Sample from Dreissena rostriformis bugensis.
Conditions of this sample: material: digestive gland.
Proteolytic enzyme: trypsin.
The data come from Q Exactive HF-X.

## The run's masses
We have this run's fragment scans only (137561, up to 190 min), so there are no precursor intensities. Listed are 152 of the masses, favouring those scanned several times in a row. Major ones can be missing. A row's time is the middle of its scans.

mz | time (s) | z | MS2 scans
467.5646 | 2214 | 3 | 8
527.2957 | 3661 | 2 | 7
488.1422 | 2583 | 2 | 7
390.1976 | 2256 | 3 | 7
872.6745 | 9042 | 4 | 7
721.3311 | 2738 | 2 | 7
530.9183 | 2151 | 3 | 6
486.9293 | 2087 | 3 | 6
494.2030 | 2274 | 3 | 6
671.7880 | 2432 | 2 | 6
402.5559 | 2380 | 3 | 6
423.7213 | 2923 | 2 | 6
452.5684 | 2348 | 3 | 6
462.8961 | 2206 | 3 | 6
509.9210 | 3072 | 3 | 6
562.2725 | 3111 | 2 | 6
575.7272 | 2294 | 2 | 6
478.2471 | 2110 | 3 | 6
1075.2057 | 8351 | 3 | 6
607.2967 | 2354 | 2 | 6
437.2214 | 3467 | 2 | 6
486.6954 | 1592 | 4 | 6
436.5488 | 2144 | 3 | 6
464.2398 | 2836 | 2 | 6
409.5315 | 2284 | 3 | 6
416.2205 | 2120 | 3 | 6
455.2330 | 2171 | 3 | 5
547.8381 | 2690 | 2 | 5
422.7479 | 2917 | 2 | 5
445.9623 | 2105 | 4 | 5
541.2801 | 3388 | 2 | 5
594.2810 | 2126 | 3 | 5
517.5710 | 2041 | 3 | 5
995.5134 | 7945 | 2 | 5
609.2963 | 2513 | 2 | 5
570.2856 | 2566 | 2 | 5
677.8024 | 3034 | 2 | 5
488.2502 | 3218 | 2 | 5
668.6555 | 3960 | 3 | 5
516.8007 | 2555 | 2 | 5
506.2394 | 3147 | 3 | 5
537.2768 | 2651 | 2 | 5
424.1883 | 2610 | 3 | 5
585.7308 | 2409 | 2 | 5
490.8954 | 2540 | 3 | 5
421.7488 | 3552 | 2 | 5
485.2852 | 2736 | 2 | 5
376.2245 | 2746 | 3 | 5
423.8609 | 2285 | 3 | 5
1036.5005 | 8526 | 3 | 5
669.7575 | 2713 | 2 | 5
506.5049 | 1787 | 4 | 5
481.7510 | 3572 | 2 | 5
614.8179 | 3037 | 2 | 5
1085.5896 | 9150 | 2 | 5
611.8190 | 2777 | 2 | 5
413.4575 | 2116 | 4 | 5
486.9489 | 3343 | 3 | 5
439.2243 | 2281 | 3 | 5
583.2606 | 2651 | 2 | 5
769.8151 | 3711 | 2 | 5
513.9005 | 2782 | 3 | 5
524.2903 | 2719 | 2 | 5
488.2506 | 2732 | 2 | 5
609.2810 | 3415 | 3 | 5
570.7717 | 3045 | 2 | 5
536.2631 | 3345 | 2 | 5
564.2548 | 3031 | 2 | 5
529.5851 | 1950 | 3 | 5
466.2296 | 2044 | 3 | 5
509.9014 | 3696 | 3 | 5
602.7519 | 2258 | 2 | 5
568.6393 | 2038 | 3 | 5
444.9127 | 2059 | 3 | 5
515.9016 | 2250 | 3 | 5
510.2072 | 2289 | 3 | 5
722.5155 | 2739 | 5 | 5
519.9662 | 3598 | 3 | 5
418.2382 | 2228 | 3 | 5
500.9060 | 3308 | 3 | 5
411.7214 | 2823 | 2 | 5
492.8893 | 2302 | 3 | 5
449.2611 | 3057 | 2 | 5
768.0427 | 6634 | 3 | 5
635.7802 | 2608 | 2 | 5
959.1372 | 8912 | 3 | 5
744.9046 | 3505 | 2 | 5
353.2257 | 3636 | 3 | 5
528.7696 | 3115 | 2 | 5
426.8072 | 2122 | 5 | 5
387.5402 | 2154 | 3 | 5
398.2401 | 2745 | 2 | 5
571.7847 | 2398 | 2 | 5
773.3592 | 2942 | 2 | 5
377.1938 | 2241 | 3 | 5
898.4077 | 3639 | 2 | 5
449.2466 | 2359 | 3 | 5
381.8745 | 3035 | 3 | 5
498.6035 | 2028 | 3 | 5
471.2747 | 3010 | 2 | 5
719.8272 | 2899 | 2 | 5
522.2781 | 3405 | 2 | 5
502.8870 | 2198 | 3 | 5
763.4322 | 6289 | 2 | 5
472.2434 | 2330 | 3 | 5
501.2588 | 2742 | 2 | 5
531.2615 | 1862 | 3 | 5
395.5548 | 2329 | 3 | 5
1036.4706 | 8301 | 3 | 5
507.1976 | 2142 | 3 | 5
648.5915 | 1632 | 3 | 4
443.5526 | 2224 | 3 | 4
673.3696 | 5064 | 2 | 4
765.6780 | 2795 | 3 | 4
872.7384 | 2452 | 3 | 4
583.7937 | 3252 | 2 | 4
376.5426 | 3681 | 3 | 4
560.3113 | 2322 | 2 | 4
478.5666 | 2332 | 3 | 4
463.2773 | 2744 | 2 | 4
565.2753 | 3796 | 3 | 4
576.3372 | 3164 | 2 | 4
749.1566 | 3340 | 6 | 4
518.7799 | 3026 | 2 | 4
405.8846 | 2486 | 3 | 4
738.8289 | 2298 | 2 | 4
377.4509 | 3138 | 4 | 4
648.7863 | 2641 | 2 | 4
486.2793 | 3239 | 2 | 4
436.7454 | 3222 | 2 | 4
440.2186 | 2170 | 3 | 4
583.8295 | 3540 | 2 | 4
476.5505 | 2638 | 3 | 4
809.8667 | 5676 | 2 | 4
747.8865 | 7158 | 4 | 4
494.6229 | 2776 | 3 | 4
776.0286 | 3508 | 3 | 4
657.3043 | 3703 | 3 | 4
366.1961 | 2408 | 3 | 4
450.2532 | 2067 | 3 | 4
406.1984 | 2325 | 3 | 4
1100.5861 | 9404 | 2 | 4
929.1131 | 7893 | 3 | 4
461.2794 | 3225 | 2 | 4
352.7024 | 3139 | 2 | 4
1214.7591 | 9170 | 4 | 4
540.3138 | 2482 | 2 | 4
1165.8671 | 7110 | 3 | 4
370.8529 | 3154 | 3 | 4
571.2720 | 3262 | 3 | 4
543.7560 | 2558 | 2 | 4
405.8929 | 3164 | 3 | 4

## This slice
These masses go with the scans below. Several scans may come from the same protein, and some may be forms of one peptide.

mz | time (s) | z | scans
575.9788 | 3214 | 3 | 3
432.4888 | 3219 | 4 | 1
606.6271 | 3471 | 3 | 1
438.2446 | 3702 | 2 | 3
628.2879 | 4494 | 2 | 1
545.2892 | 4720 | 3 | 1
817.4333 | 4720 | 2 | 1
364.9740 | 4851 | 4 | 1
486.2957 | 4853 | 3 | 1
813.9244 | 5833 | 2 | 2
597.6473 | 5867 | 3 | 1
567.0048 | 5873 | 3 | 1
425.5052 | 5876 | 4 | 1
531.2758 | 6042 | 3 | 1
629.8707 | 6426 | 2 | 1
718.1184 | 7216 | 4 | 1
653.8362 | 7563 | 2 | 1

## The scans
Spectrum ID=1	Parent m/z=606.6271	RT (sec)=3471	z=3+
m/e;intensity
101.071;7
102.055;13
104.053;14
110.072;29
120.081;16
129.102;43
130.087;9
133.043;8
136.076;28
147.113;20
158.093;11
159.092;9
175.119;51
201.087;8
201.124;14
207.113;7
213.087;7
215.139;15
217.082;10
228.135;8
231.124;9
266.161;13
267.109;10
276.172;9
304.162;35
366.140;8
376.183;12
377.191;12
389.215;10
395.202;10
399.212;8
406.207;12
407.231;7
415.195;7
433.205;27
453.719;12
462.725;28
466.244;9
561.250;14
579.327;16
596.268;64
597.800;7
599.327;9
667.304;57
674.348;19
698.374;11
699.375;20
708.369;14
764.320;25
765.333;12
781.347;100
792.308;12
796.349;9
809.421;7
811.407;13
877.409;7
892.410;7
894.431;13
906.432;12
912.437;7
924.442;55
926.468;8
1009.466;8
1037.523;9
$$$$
Ion assignments: y1 +R at 175.119, y2 +E at 304.162, y3 +E at 433.205, y4 +Y at 596.268, y5 +A at 667.304, y6 +N at 781.347, y7 +I at 894.431, y8 +D at 1009.466, b2 +KH at 266.161, b3 +E at 395.202, b4 +A at 466.244, b5 +I at 579.327, b6 +E at 708.369, b7 +T at 809.421, b8 +D at 924.442, b8++ at 462.725, b9 +I at 1037.523, y1-NH3 at 158.093, y3-H2O at 415.195, y6-NH3 at 764.320, y7-NH3 at 877.409, b3-H2O at 377.191, b8-H2O at 906.432, b8-H2O++ at 453.719, internal EA at 201.087, internal TD at 217.082, internal IN at 228.135, internal HE at 267.109, immonium E at 102.055, immonium H at 110.072, immonium Y at 136.076
Peptide matches:
1. KHEAIETDINAYEER (prob. 99%)

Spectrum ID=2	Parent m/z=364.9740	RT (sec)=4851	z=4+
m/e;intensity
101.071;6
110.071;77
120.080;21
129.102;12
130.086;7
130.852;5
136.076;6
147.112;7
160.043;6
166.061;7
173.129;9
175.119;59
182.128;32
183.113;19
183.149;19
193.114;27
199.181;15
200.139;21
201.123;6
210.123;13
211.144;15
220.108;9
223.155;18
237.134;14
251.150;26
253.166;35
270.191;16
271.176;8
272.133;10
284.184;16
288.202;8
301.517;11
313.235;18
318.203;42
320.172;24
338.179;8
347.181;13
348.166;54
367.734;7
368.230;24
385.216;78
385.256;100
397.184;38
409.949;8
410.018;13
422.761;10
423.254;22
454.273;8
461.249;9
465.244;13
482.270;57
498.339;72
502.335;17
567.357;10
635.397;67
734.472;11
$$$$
Ion assignments: y1 +R at 175.119, y2 +I at 288.202, y3 +P at 385.256, y4 +L at 498.339, y5 +H at 635.397, y5++ at 318.203, y6 +V at 734.472, y6++ at 367.734, b2 +LR at 270.191, b3 +D at 385.216, b3++ at 193.114, b4 +P at 482.270, y2-NH3 at 271.176, y3-NH3 at 368.230, y7-NH3++ at 423.254, b2-NH3 at 253.166, b4-NH3 at 465.244, a4 at 454.273, internal PL-CO at 183.149, internal PL at 211.144, internal HL-CO at 223.155, internal VH at 237.134, internal HL at 251.150, internal RD at 272.133, immonium Q at 101.071, immonium H at 110.071
Peptide matches:
1. LRDPLQVHLPIR (prob. 99%)

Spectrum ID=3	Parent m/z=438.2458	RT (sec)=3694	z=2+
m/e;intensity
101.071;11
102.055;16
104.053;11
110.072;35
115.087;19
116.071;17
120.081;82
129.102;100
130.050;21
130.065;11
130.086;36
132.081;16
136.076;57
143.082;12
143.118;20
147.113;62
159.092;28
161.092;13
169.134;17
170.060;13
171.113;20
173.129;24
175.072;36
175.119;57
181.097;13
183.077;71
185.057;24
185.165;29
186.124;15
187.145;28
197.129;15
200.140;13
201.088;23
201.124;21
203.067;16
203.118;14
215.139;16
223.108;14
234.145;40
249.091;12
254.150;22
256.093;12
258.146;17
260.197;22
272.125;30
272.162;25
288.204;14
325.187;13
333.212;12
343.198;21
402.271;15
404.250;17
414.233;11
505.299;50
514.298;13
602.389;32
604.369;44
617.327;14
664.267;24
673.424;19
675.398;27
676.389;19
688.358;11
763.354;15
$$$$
Ion assignments: y1 +K at 147.113, y2 +S at 234.145, y3 +V at 333.212, y4 +A at 404.250, y5 +T at 505.299, y6 +V at 604.369, y7 +A at 675.398, b1 +(ac)-S at 130.050, b2 +A at 201.088, b3 +A at 272.125, y1-H2O at 129.102, y1-NH3 at 130.086, b2-H2O at 183.077, a1 at 102.055, internal AVT-H2O at 254.150, internal AVS at 258.146, internal AVT at 272.162, internal AAVT at 343.198
Peptide matches:
1. (ac)-SAAVTAVSK (prob. 99%)

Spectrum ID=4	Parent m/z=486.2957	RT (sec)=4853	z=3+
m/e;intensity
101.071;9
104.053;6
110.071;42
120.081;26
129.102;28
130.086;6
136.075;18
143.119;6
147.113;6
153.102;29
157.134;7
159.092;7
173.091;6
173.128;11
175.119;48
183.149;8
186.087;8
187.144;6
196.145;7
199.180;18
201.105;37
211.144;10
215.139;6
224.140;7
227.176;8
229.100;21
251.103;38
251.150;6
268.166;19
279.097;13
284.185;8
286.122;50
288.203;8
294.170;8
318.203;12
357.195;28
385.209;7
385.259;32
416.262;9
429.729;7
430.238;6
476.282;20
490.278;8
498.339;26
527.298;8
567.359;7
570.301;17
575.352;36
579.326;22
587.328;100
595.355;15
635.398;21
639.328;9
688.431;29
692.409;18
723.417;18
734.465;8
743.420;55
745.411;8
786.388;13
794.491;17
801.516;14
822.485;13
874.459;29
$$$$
Same neutral mass as scan 2, at another charge and at about the same time. Recurring here: scan 2's y1, y2, y3, y4, y5, y5++ and y6.
Ion assignments: y1 +R at 175.119, y2 +I at 288.203, y3 +P at 385.259, y4 +L at 498.339, y5 +H at 635.398, y5++ at 318.203, y6 +V at 734.465, b5 at 595.355, b6 +Q at 723.417, b7 +V at 822.485, a5 at 567.359, a7 at 794.491, immonium Q at 101.071, immonium H at 110.071
Peptide matches:
1. LRDPLQVHLPIR (prob. 99%)

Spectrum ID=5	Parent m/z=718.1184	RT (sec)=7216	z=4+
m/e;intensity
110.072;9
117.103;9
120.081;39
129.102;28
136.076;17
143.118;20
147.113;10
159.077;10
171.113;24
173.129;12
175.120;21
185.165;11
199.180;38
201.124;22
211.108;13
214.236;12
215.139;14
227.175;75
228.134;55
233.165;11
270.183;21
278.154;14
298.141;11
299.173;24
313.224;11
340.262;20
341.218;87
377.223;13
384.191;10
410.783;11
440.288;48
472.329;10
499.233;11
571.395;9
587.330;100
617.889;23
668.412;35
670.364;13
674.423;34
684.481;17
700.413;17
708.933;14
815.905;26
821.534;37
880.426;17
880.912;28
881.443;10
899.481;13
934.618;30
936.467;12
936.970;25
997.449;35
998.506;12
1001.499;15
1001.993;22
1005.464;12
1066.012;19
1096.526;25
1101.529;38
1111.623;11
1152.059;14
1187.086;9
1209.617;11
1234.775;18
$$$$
Ion assignments: y1 +R at 175.120, y13++ at 815.905, y14++ +E at 880.426, y15++ +L at 936.970, y16++ +E at 1001.499, y17++ +E at 1066.012, y18++ +A at 1101.529, b2 +VQ at 228.134, b3 +A at 299.173, b2-NH3 at 211.108, immonium H at 110.072, immonium Y at 136.076, y16++ iso1 at 1001.993
Peptide matches:
1. VQAVVAVAEELETEQYHDIDRINAR at M+1 (prob. 90%)

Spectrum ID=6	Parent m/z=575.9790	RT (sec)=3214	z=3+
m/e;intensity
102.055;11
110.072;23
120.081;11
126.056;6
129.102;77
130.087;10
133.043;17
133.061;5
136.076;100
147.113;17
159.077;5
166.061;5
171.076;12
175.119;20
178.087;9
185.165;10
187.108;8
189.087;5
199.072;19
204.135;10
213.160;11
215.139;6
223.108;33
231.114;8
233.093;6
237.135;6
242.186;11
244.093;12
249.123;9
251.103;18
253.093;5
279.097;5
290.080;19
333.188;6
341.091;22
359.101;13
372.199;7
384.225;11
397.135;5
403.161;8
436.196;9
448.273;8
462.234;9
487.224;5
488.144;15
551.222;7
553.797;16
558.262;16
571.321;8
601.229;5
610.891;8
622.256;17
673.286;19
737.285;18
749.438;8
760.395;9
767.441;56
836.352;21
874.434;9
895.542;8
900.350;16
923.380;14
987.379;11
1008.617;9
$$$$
Ion assignments: y1 +K at 147.113, y5 at 571.321, y7 +PV at 767.441, y7++ at 384.225, y8 +K at 895.542, y8++ at 448.273, y9 +L at 1008.617, y11++ +IV at 610.891, y1-H2O at 129.102, y1-NH3 at 130.087, y7-H2O at 749.438, b2-H2O at 199.072, b3-H2O at 359.101, b4-H2O at 488.144, b5-H2O at 601.229, a1 at 102.055, a2 at 189.087, immonium H at 110.072, immonium C(cam) at 133.043
Peptide matches:
1. ESC(cam)EIVLKPVSHTVK (prob. 90%)

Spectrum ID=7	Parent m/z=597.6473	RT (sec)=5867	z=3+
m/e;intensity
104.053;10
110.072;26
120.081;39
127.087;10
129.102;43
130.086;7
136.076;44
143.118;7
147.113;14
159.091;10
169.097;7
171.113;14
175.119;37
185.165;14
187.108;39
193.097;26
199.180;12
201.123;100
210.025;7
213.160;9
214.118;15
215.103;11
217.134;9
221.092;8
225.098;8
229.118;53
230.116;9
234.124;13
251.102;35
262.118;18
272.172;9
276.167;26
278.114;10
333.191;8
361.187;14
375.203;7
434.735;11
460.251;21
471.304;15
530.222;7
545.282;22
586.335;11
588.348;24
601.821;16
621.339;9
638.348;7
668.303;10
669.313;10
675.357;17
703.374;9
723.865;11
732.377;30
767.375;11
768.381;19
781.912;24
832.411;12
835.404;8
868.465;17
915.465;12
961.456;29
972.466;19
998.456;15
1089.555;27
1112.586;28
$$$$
Ion assignments: y1 +R at 175.119, y4 +GID at 460.251, y5 +K at 588.348, y6 +D at 703.374, y7 +E at 832.411, y8 +E at 961.456, y9 +K at 1089.555, y9++ at 545.282, y10++ +I at 601.821, y11++ +F at 675.357, y12++ +N at 732.377, y13++ +V at 781.912, b2 +DL at 229.118, y12-NH3++ at 723.865, a2 at 201.123, internal GI-CO at 143.118, internal GI at 171.113, internal LV-CO at 185.165, internal LV at 213.160, internal VN at 214.118, internal NF-CO at 234.124, internal NF at 262.118, internal VNF at 361.187, internal NFI at 375.203, immonium F at 120.081
Peptide matches:
1. DLVNFIKEEDKGIDR (prob. 99%)
Likely also present: LIEHGAFDDVDVAMMSHPFPANDAKPR/5 at m/z 596.89, with y2 at 272.172, y4 at 471.304, y5 at 586.335, b6 at 621.339, y8 at 868.465, b9 at 998.456, y10 at 1112.586

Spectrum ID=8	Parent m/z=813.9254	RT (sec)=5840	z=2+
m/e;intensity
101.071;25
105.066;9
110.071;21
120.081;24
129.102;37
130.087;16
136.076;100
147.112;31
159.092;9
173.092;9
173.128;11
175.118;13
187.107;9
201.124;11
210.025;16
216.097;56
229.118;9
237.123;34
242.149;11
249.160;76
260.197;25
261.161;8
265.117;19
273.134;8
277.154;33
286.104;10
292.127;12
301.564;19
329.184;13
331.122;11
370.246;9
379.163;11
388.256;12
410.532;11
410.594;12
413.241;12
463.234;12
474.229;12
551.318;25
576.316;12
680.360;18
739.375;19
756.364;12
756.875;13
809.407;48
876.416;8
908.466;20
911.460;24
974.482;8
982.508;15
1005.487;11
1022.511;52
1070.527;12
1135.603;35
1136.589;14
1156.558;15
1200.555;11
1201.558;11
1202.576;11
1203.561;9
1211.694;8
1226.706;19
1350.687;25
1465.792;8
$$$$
Ion assignments: y1 +K at 147.112, y2 +L at 260.197, y3 +Q at 388.256, y4 +Y at 551.318, y5 +E at 680.360, y6 +E at 809.407, y7 +V at 908.466, y8 +N at 1022.511, y9 +L at 1135.603, y11 +SQ at 1350.687, b2 +LY at 277.154, y1-H2O at 129.102, y1-NH3 at 130.087, y3-H2O at 370.246, y8-NH3 at 1005.487, b4-H2O at 474.229, a2 at 249.160, internal VE-CO at 201.124, internal SQ at 216.097, internal VE at 229.118, internal QL at 242.149, internal YQ at 292.127, internal SQL at 329.184, internal YSQ at 379.163, immonium Q at 101.071, immonium Y at 136.076
Peptide matches:
1. LYSQLNVEEYQLK (prob. 99%)

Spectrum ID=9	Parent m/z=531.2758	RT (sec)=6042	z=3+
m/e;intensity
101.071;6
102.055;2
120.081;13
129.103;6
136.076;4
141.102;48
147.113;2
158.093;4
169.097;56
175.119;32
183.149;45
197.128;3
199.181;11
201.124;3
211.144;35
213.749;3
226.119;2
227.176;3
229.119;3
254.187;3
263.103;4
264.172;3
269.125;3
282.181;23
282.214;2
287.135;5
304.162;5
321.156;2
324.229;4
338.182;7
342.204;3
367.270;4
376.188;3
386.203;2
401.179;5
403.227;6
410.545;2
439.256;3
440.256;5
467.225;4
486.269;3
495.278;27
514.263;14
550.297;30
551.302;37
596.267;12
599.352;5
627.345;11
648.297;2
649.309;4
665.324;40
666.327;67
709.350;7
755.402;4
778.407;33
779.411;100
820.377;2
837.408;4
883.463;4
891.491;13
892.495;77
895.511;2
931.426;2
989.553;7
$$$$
Ion assignments: y1 +R at 175.119, y2 +Y at 338.182, y3 +E at 467.225, y4 +E at 596.267, y5 +I at 709.350, y6 +Q at 837.408, b3 +ERD at 401.179, b4 +L at 514.263, b5 +I at 627.345, b6 +Q at 755.402, b7 +Q at 883.463, y1-NH3 at 158.093, y2-NH3 at 321.156, y6-NH3 at 820.377, b2-NH3 at 269.125, a1 at 102.055, a4 at 486.269, a5 at 599.352, immonium Q at 101.071, immonium Y at 136.076
Peptide matches:
1. ERDLIQQIEEYR (prob. 90%)

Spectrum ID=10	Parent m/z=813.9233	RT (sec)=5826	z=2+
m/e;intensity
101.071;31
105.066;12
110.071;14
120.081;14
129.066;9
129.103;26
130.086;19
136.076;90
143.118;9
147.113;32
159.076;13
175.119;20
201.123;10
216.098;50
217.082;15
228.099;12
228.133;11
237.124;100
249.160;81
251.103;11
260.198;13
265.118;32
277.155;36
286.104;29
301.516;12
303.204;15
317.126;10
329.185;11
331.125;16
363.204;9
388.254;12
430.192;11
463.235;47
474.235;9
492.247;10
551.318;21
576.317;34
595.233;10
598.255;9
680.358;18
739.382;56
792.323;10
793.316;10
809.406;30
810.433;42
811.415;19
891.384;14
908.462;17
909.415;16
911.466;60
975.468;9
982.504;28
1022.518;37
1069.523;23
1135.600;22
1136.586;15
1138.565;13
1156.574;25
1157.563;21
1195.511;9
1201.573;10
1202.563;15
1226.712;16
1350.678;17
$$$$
Same precursor as scan 8 and at about the same time. Shared peaks include scan 8's y3, y4, y5, y6, y7, y8, y9 and y11.
Ion assignments: y1 +K at 147.113, y2 +L at 260.198, y3 +Q at 388.254, y4 +Y at 551.318, y5 +E at 680.358, y6 +E at 809.406, y7 +V at 908.462, y8 +N at 1022.518, y9 +L at 1135.600, y11 +SQ at 1350.678, b2 +LY at 277.155, b4 +SQ at 492.247, y1-H2O at 129.103, y1-NH3 at 130.086, b4-H2O at 474.235, a2 at 249.160, internal SQL at 329.185, immonium Q at 101.071, immonium Y at 136.076
Peptide matches:
1. LYSQLNVEEYQLK (prob. 99%)

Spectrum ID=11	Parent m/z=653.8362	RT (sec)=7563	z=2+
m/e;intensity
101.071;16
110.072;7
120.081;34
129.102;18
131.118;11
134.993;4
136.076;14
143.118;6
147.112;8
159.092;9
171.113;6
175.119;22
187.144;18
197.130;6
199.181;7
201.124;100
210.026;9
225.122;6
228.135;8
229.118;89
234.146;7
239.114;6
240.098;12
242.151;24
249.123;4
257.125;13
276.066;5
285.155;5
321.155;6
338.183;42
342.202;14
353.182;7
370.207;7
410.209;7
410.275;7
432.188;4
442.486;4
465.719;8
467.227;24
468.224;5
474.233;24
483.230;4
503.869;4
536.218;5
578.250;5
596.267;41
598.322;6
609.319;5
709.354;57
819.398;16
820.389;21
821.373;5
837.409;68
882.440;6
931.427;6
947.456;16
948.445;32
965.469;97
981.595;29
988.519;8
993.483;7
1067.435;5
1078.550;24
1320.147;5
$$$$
Compared with scan 9, this peptide measures about 285.15 Da lighter. Shared peaks include scan 9's y1, y2, y3, y4, y5 and y6. Moved by the same mass: scan 9's b4 to 229.118 (b2 here), b5 to 342.202 (b3 here), b7 to 598.322 (b5 here).
Ion assignments: y1 +R at 175.119, y2 +Y at 338.183, y3 +E at 467.227, y4 +E at 596.267, y5 +I at 709.354, y6 +Q at 837.409, y7 +Q at 965.469, y8 +I at 1078.550, b2 +DL at 229.118, b3 +I at 342.202, b5 +QQ at 598.322, y2-NH3 at 321.155, y4-H2O at 578.250, y6-H2O at 819.398, y6-NH3 at 820.389, y6-H2O++ at 410.209, y7-H2O at 947.456, y7-NH3 at 948.445, y7-H2O++ at 474.233, a2 at 201.124, internal IQ at 242.151, internal QQ at 257.125, internal IQQ at 370.207, immonium Q at 101.071, immonium Y at 136.076
Peptide matches:
1. DLIQQIEEYR (prob. 99%)

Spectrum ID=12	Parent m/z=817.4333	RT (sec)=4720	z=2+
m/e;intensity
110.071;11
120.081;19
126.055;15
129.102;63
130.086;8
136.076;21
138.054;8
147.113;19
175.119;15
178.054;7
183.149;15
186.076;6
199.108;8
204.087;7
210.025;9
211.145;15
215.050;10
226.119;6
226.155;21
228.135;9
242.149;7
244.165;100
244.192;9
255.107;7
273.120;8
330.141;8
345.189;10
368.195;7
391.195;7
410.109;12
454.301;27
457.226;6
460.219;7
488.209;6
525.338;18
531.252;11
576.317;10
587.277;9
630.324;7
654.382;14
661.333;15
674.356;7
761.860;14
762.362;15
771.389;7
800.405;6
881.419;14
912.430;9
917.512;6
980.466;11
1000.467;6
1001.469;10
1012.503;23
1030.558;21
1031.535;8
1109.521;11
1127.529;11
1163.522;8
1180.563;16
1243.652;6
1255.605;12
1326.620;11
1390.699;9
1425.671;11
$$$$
Ion assignments: y1 +K at 147.113, y2 +P at 244.165, y4 +PL at 454.301, y5 +A at 525.338, y6 +E at 654.382, y9 +NYV at 1030.558, y11 +NV at 1243.652, b3 +KFD at 391.195, b7 at 881.419, b9 +VE at 1109.521, b10 +A at 1180.563, b12 +PL at 1390.699, y1-H2O at 129.102, y1-NH3 at 130.086, y2-H2O at 226.155, b4-NH3 at 488.209, b5-NH3 at 587.277, b10-NH3 at 1163.522, internal PL-CO at 183.149, internal PL at 211.145, immonium F at 120.081, immonium Y at 136.076
Peptide matches:
1. KFDNVNYVEAPLPK (prob. 99%)

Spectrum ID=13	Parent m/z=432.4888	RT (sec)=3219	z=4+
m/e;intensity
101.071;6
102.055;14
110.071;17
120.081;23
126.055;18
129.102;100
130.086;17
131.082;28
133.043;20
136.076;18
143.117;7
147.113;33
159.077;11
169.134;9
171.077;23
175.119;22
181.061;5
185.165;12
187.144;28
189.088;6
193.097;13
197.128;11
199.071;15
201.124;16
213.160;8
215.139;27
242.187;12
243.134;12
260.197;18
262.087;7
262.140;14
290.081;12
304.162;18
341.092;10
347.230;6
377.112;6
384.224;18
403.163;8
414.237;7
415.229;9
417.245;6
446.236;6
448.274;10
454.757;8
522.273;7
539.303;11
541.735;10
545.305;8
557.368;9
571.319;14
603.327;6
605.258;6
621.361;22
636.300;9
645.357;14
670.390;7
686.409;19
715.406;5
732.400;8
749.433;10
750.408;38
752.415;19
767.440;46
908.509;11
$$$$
Ion assignments: y1 +K at 147.113, y3 +TV at 347.230, y5 +SH at 571.319, y6 +V at 670.390, y7 +P at 767.440, y7++ at 384.224, y8++ +K at 448.274, b3 +ESC(cam) at 377.112, y1-H2O at 129.102, y1-NH3 at 130.086, y7-H2O at 749.433, y7-NH3 at 750.408, b2-H2O at 199.071, a1 at 102.055, a2 at 189.088, internal C(cam)EI at 403.163, immonium H at 110.071, immonium C(cam) at 133.043
Peptide matches:
1. ESC(cam)EIVLKPVSHTVK at M+1 (prob. 99%)

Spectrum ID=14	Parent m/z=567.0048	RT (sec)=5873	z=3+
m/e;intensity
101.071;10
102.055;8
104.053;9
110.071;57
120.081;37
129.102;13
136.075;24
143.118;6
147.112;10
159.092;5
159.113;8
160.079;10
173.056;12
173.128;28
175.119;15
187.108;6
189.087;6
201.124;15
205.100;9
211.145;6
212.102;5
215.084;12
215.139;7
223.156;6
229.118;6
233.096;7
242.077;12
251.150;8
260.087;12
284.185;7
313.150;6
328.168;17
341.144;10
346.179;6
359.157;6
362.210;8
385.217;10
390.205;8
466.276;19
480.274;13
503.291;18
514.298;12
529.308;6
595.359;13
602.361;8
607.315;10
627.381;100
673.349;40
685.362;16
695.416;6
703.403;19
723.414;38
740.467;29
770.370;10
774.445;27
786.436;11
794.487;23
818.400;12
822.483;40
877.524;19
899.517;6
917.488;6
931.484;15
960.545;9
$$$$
Relative to scan 2, this peptide measures about 242.13 Da heavier. Shared peaks include that scan's b3. Shifted by that mass: scan 2's y3 to 627.381 (y5 here), y4 to 740.467 (y6 here), y5 to 877.524 (y7 here).
Ion assignments: y5 at 627.381, y6 +L at 740.467, y7 +H at 877.524, y13+++ at 529.308, b3 +LRD at 385.217, b5 +PL at 595.359, b6 +Q at 723.414, b6++ at 362.210, b7 +V at 822.483, b8++ +H at 480.274, a6 at 695.416, a7 at 794.487, immonium Q at 101.071, immonium E at 102.055, immonium H at 110.071
Peptide matches:
1. LRDPLQVHLPIREL (prob. 90%)

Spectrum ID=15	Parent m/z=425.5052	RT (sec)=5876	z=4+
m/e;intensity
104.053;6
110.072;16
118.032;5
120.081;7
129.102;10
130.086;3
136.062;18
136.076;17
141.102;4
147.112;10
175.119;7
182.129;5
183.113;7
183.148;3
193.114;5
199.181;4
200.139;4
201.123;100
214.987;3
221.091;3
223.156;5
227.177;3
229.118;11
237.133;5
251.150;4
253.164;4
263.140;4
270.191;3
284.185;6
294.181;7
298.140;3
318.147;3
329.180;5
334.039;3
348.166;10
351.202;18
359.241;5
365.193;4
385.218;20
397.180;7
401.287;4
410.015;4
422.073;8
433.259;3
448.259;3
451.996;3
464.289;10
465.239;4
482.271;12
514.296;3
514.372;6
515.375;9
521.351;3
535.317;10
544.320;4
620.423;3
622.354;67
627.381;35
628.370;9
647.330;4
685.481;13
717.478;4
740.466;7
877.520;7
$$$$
The same neutral mass as scan 14, at another charge and at about the same time. Shared peaks include scan 14's b3, y5, y6 and y7.
Ion assignments: y5 at 627.381, y6 +L at 740.466, y7 +H at 877.520, b2 +LR at 270.191, b3 +D at 385.218, b3++ at 193.114, b4 +P at 482.271, y9-NH3++ at 544.320, b2-NH3 at 253.164, b4-NH3 at 465.239, immonium H at 110.072
Peptide matches:
1. LRDPLQVHLPIREL (prob. 90%)

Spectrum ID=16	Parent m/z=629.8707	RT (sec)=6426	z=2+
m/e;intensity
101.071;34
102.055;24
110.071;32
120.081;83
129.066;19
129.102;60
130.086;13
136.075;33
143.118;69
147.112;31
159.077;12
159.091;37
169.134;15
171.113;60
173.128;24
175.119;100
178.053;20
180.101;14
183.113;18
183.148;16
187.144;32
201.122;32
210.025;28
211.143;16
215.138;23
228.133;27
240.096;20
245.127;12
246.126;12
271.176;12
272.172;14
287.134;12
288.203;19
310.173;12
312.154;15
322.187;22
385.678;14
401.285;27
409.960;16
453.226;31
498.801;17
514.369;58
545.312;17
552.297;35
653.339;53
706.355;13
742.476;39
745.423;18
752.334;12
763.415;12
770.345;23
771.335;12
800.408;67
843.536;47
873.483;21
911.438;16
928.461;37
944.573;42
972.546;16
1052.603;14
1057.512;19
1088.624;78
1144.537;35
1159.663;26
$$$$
Ion assignments: y1 +R at 175.119, y2 +L at 288.203, y3 +L at 401.285, y4 +I at 514.369, y6 +ID at 742.476, y7 +T at 843.536, y8 +T at 944.573, y10 +GS at 1088.624, y11 +A at 1159.663, b2 +VA at 171.113, b3 +G at 228.133, y2-NH3 at 271.176, a2 at 143.118
Peptide matches:
1. VAGSTTIDILLR (prob. 99%)
Likely also present: ISEQFTVMFR/2 at m/z 629.32, with b2 at 201.122, y2 at 322.187, y3 at 453.226, y4 at 552.297, y5 at 653.339, y6 at 800.408, y7 at 928.461, y8 at 1057.512, y9 at 1144.537

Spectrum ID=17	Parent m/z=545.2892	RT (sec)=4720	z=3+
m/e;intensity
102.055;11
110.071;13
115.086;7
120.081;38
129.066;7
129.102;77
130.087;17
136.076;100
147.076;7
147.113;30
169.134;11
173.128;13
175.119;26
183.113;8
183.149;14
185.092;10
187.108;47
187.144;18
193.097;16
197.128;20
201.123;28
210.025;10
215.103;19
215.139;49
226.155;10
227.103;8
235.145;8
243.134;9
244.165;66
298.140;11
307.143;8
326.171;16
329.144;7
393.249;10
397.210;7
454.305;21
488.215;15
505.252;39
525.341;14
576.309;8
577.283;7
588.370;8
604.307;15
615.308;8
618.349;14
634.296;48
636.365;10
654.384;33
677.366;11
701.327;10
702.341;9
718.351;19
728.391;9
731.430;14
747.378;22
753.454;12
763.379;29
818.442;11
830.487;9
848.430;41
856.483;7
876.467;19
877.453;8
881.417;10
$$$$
Same neutral mass as scan 12, in a different charge state and at about the same time. Shared peaks include scan 12's b7, y1, y2, y4, y5 and y6.
Ion assignments: y1 +K at 147.113, y2 +P at 244.165, y4 +PL at 454.305, y5 +A at 525.341, y6 +E at 654.384, y7 +V at 753.454, b5 at 604.307, b6 +N at 718.351, b7 +Y at 881.417, y1-H2O at 129.102, y1-NH3 at 130.087, y2-H2O at 226.155, y6-H2O at 636.365, b4-NH3 at 488.215, b6-NH3 at 701.327, internal EAP at 298.140, internal DNV at 329.144, internal VEAP at 397.210, immonium E at 102.055, immonium F at 120.081, immonium Y at 136.076
Peptide matches:
1. KFDNVNYVEAPLPK (prob. 99%)

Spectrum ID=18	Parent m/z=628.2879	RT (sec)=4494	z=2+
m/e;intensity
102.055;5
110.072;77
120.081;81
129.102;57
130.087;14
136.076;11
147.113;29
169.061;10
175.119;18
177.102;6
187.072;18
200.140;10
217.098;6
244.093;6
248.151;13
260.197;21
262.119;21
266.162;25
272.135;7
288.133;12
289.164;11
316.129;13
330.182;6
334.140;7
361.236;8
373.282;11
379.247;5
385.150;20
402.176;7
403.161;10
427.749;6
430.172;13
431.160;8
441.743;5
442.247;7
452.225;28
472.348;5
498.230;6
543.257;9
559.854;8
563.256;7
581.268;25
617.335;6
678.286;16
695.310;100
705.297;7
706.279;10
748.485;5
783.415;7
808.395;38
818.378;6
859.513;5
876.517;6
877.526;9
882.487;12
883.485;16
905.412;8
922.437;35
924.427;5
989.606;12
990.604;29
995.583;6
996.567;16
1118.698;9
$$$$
Ion assignments: y1 +R at 175.119, y2 +N at 289.164, y3 +Y at 452.225, y4 +E at 581.268, y5 +N at 695.310, y6 +I at 808.395, y7 +N at 922.437, b2 +EG at 187.072, b3 +F at 334.140, y2-NH3 at 272.135, y4-H2O at 563.256, y5-NH3 at 678.286, y7-NH3 at 905.412, b2-H2O at 169.061, b3-H2O at 316.129, b4-H2O at 430.172, b4-NH3 at 431.160, b5-H2O at 543.257, a1 at 102.055, internal NE at 244.093, internal FN at 262.119, immonium F at 120.081, immonium Y at 136.076
Peptide matches:
1. EGFNINEYNR (prob. 99%)
Likely also present: HKLEGFAVLLK/2 at m/z 627.88, with y1 at 147.113, y2 at 260.197, b2 at 266.162, y3 at 373.282, b3 at 379.247, y4 at 472.348, b7 at 783.415, y8 at 876.517, b8 at 882.487, y9 at 989.606

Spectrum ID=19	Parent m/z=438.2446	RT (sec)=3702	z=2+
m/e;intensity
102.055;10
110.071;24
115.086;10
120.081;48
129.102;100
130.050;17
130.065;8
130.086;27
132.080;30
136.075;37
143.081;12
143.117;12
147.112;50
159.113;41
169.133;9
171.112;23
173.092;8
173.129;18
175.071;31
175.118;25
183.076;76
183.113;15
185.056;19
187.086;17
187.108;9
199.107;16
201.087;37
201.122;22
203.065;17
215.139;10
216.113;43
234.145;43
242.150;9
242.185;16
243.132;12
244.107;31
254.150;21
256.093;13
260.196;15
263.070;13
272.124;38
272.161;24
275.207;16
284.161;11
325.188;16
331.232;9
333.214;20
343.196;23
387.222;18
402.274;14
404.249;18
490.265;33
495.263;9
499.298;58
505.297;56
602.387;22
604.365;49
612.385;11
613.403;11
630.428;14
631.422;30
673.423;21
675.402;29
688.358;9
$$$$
Same precursor as scan 3 and at about the same time. Recurring here: that scan's b3, y1, y2, y3, y4, y5, y6 and y7.
Ion assignments: y1 +K at 147.112, y2 +S at 234.145, y3 +V at 333.214, y4 +A at 404.249, y5 +T at 505.297, y6 +V at 604.365, y7 +A at 675.402, b1 +(ac)-S at 130.050, b2 +A at 201.087, b3 +A at 272.124, y1-H2O at 129.102, y1-NH3 at 130.086, y4-NH3 at 387.222, b2-H2O at 183.076, a1 at 102.055, a2 at 173.092, internal AAV at 242.150, internal AVT-H2O at 254.150, internal AVT at 272.161, internal AAVT at 343.196
Peptide matches:
1. (ac)-SAAVTAVSK (prob. 99%)

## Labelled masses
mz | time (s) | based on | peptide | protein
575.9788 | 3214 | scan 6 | ESC(cam)EIVLKPVSHTVK | Calcium uniporter protein (A0A9D4RN81)
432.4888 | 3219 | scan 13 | ESC(cam)EIVLKPVSHTVK at M+1 | Calcium uniporter protein (A0A9D4RN81)
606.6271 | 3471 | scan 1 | KHEAIETDINAYEER | Uncharacterized protein (A0A9D4R7U4)
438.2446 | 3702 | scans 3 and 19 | (ac)-SAAVTAVSK | Uncharacterized protein (A0A9D4QMA8)
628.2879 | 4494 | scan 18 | EGFNINEYNR | Calcium uniporter protein (A0A9D4RN81)
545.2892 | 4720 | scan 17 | KFDNVNYVEAPLPK | Uncharacterized protein (A0A9D4QMA8)
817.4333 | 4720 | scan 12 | KFDNVNYVEAPLPK | Uncharacterized protein (A0A9D4QMA8)
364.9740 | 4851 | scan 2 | LRDPLQVHLPIR | Calcium uniporter protein (A0A9D4RN81)
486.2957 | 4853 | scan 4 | LRDPLQVHLPIR | Calcium uniporter protein (A0A9D4RN81)
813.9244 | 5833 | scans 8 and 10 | LYSQLNVEEYQLK | Calcium uniporter protein (A0A9D4RN81)
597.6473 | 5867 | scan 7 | DLVNFIKEEDKGIDR | Calcium uniporter protein (A0A9D4RN81)
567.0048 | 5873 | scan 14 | LRDPLQVHLPIREL | Calcium uniporter protein (A0A9D4RN81)
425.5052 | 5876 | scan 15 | LRDPLQVHLPIREL | Calcium uniporter protein (A0A9D4RN81)
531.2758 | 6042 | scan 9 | ERDLIQQIEEYR | Calcium uniporter protein (A0A9D4RN81)
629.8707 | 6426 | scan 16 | VAGSTTIDILLR | Calcium uniporter protein (A0A9D4RN81)
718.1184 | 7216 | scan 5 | VQAVVAVAEELETEQYHDIDRINAR at M+1 | Uncharacterized protein (A0A9D4R7U4)
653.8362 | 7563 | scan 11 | DLIQQIEEYR | Calcium uniporter protein (A0A9D4RN81)

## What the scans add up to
- Scans 1 and 5: 2 peptides of Uncharacterized protein (DPMN_099624, A0A9D4R7U4, Dreissena polymorpha). These scans cover residues 31-70 of its 70 residues.
- Scans 2, 4, 6, 7, 8, 9, 10, 11, 13, 14, 15, 16 and 18: 9 peptides of Calcium uniporter protein (DPMN_035706, A0A9D4RN81, Dreissena polymorpha). These scans cover residues 77-106, 117-128, 169-181, 183-194, 293-302 and 317-330 of its 330 residues.
- Scans 3, 12, 17 and 19: 2 peptides of Uncharacterized protein (DPMN_108671, A0A9D4QMA8, Dreissena polymorpha). These scans cover residues 2-10 and 138-151 of its 216 residues.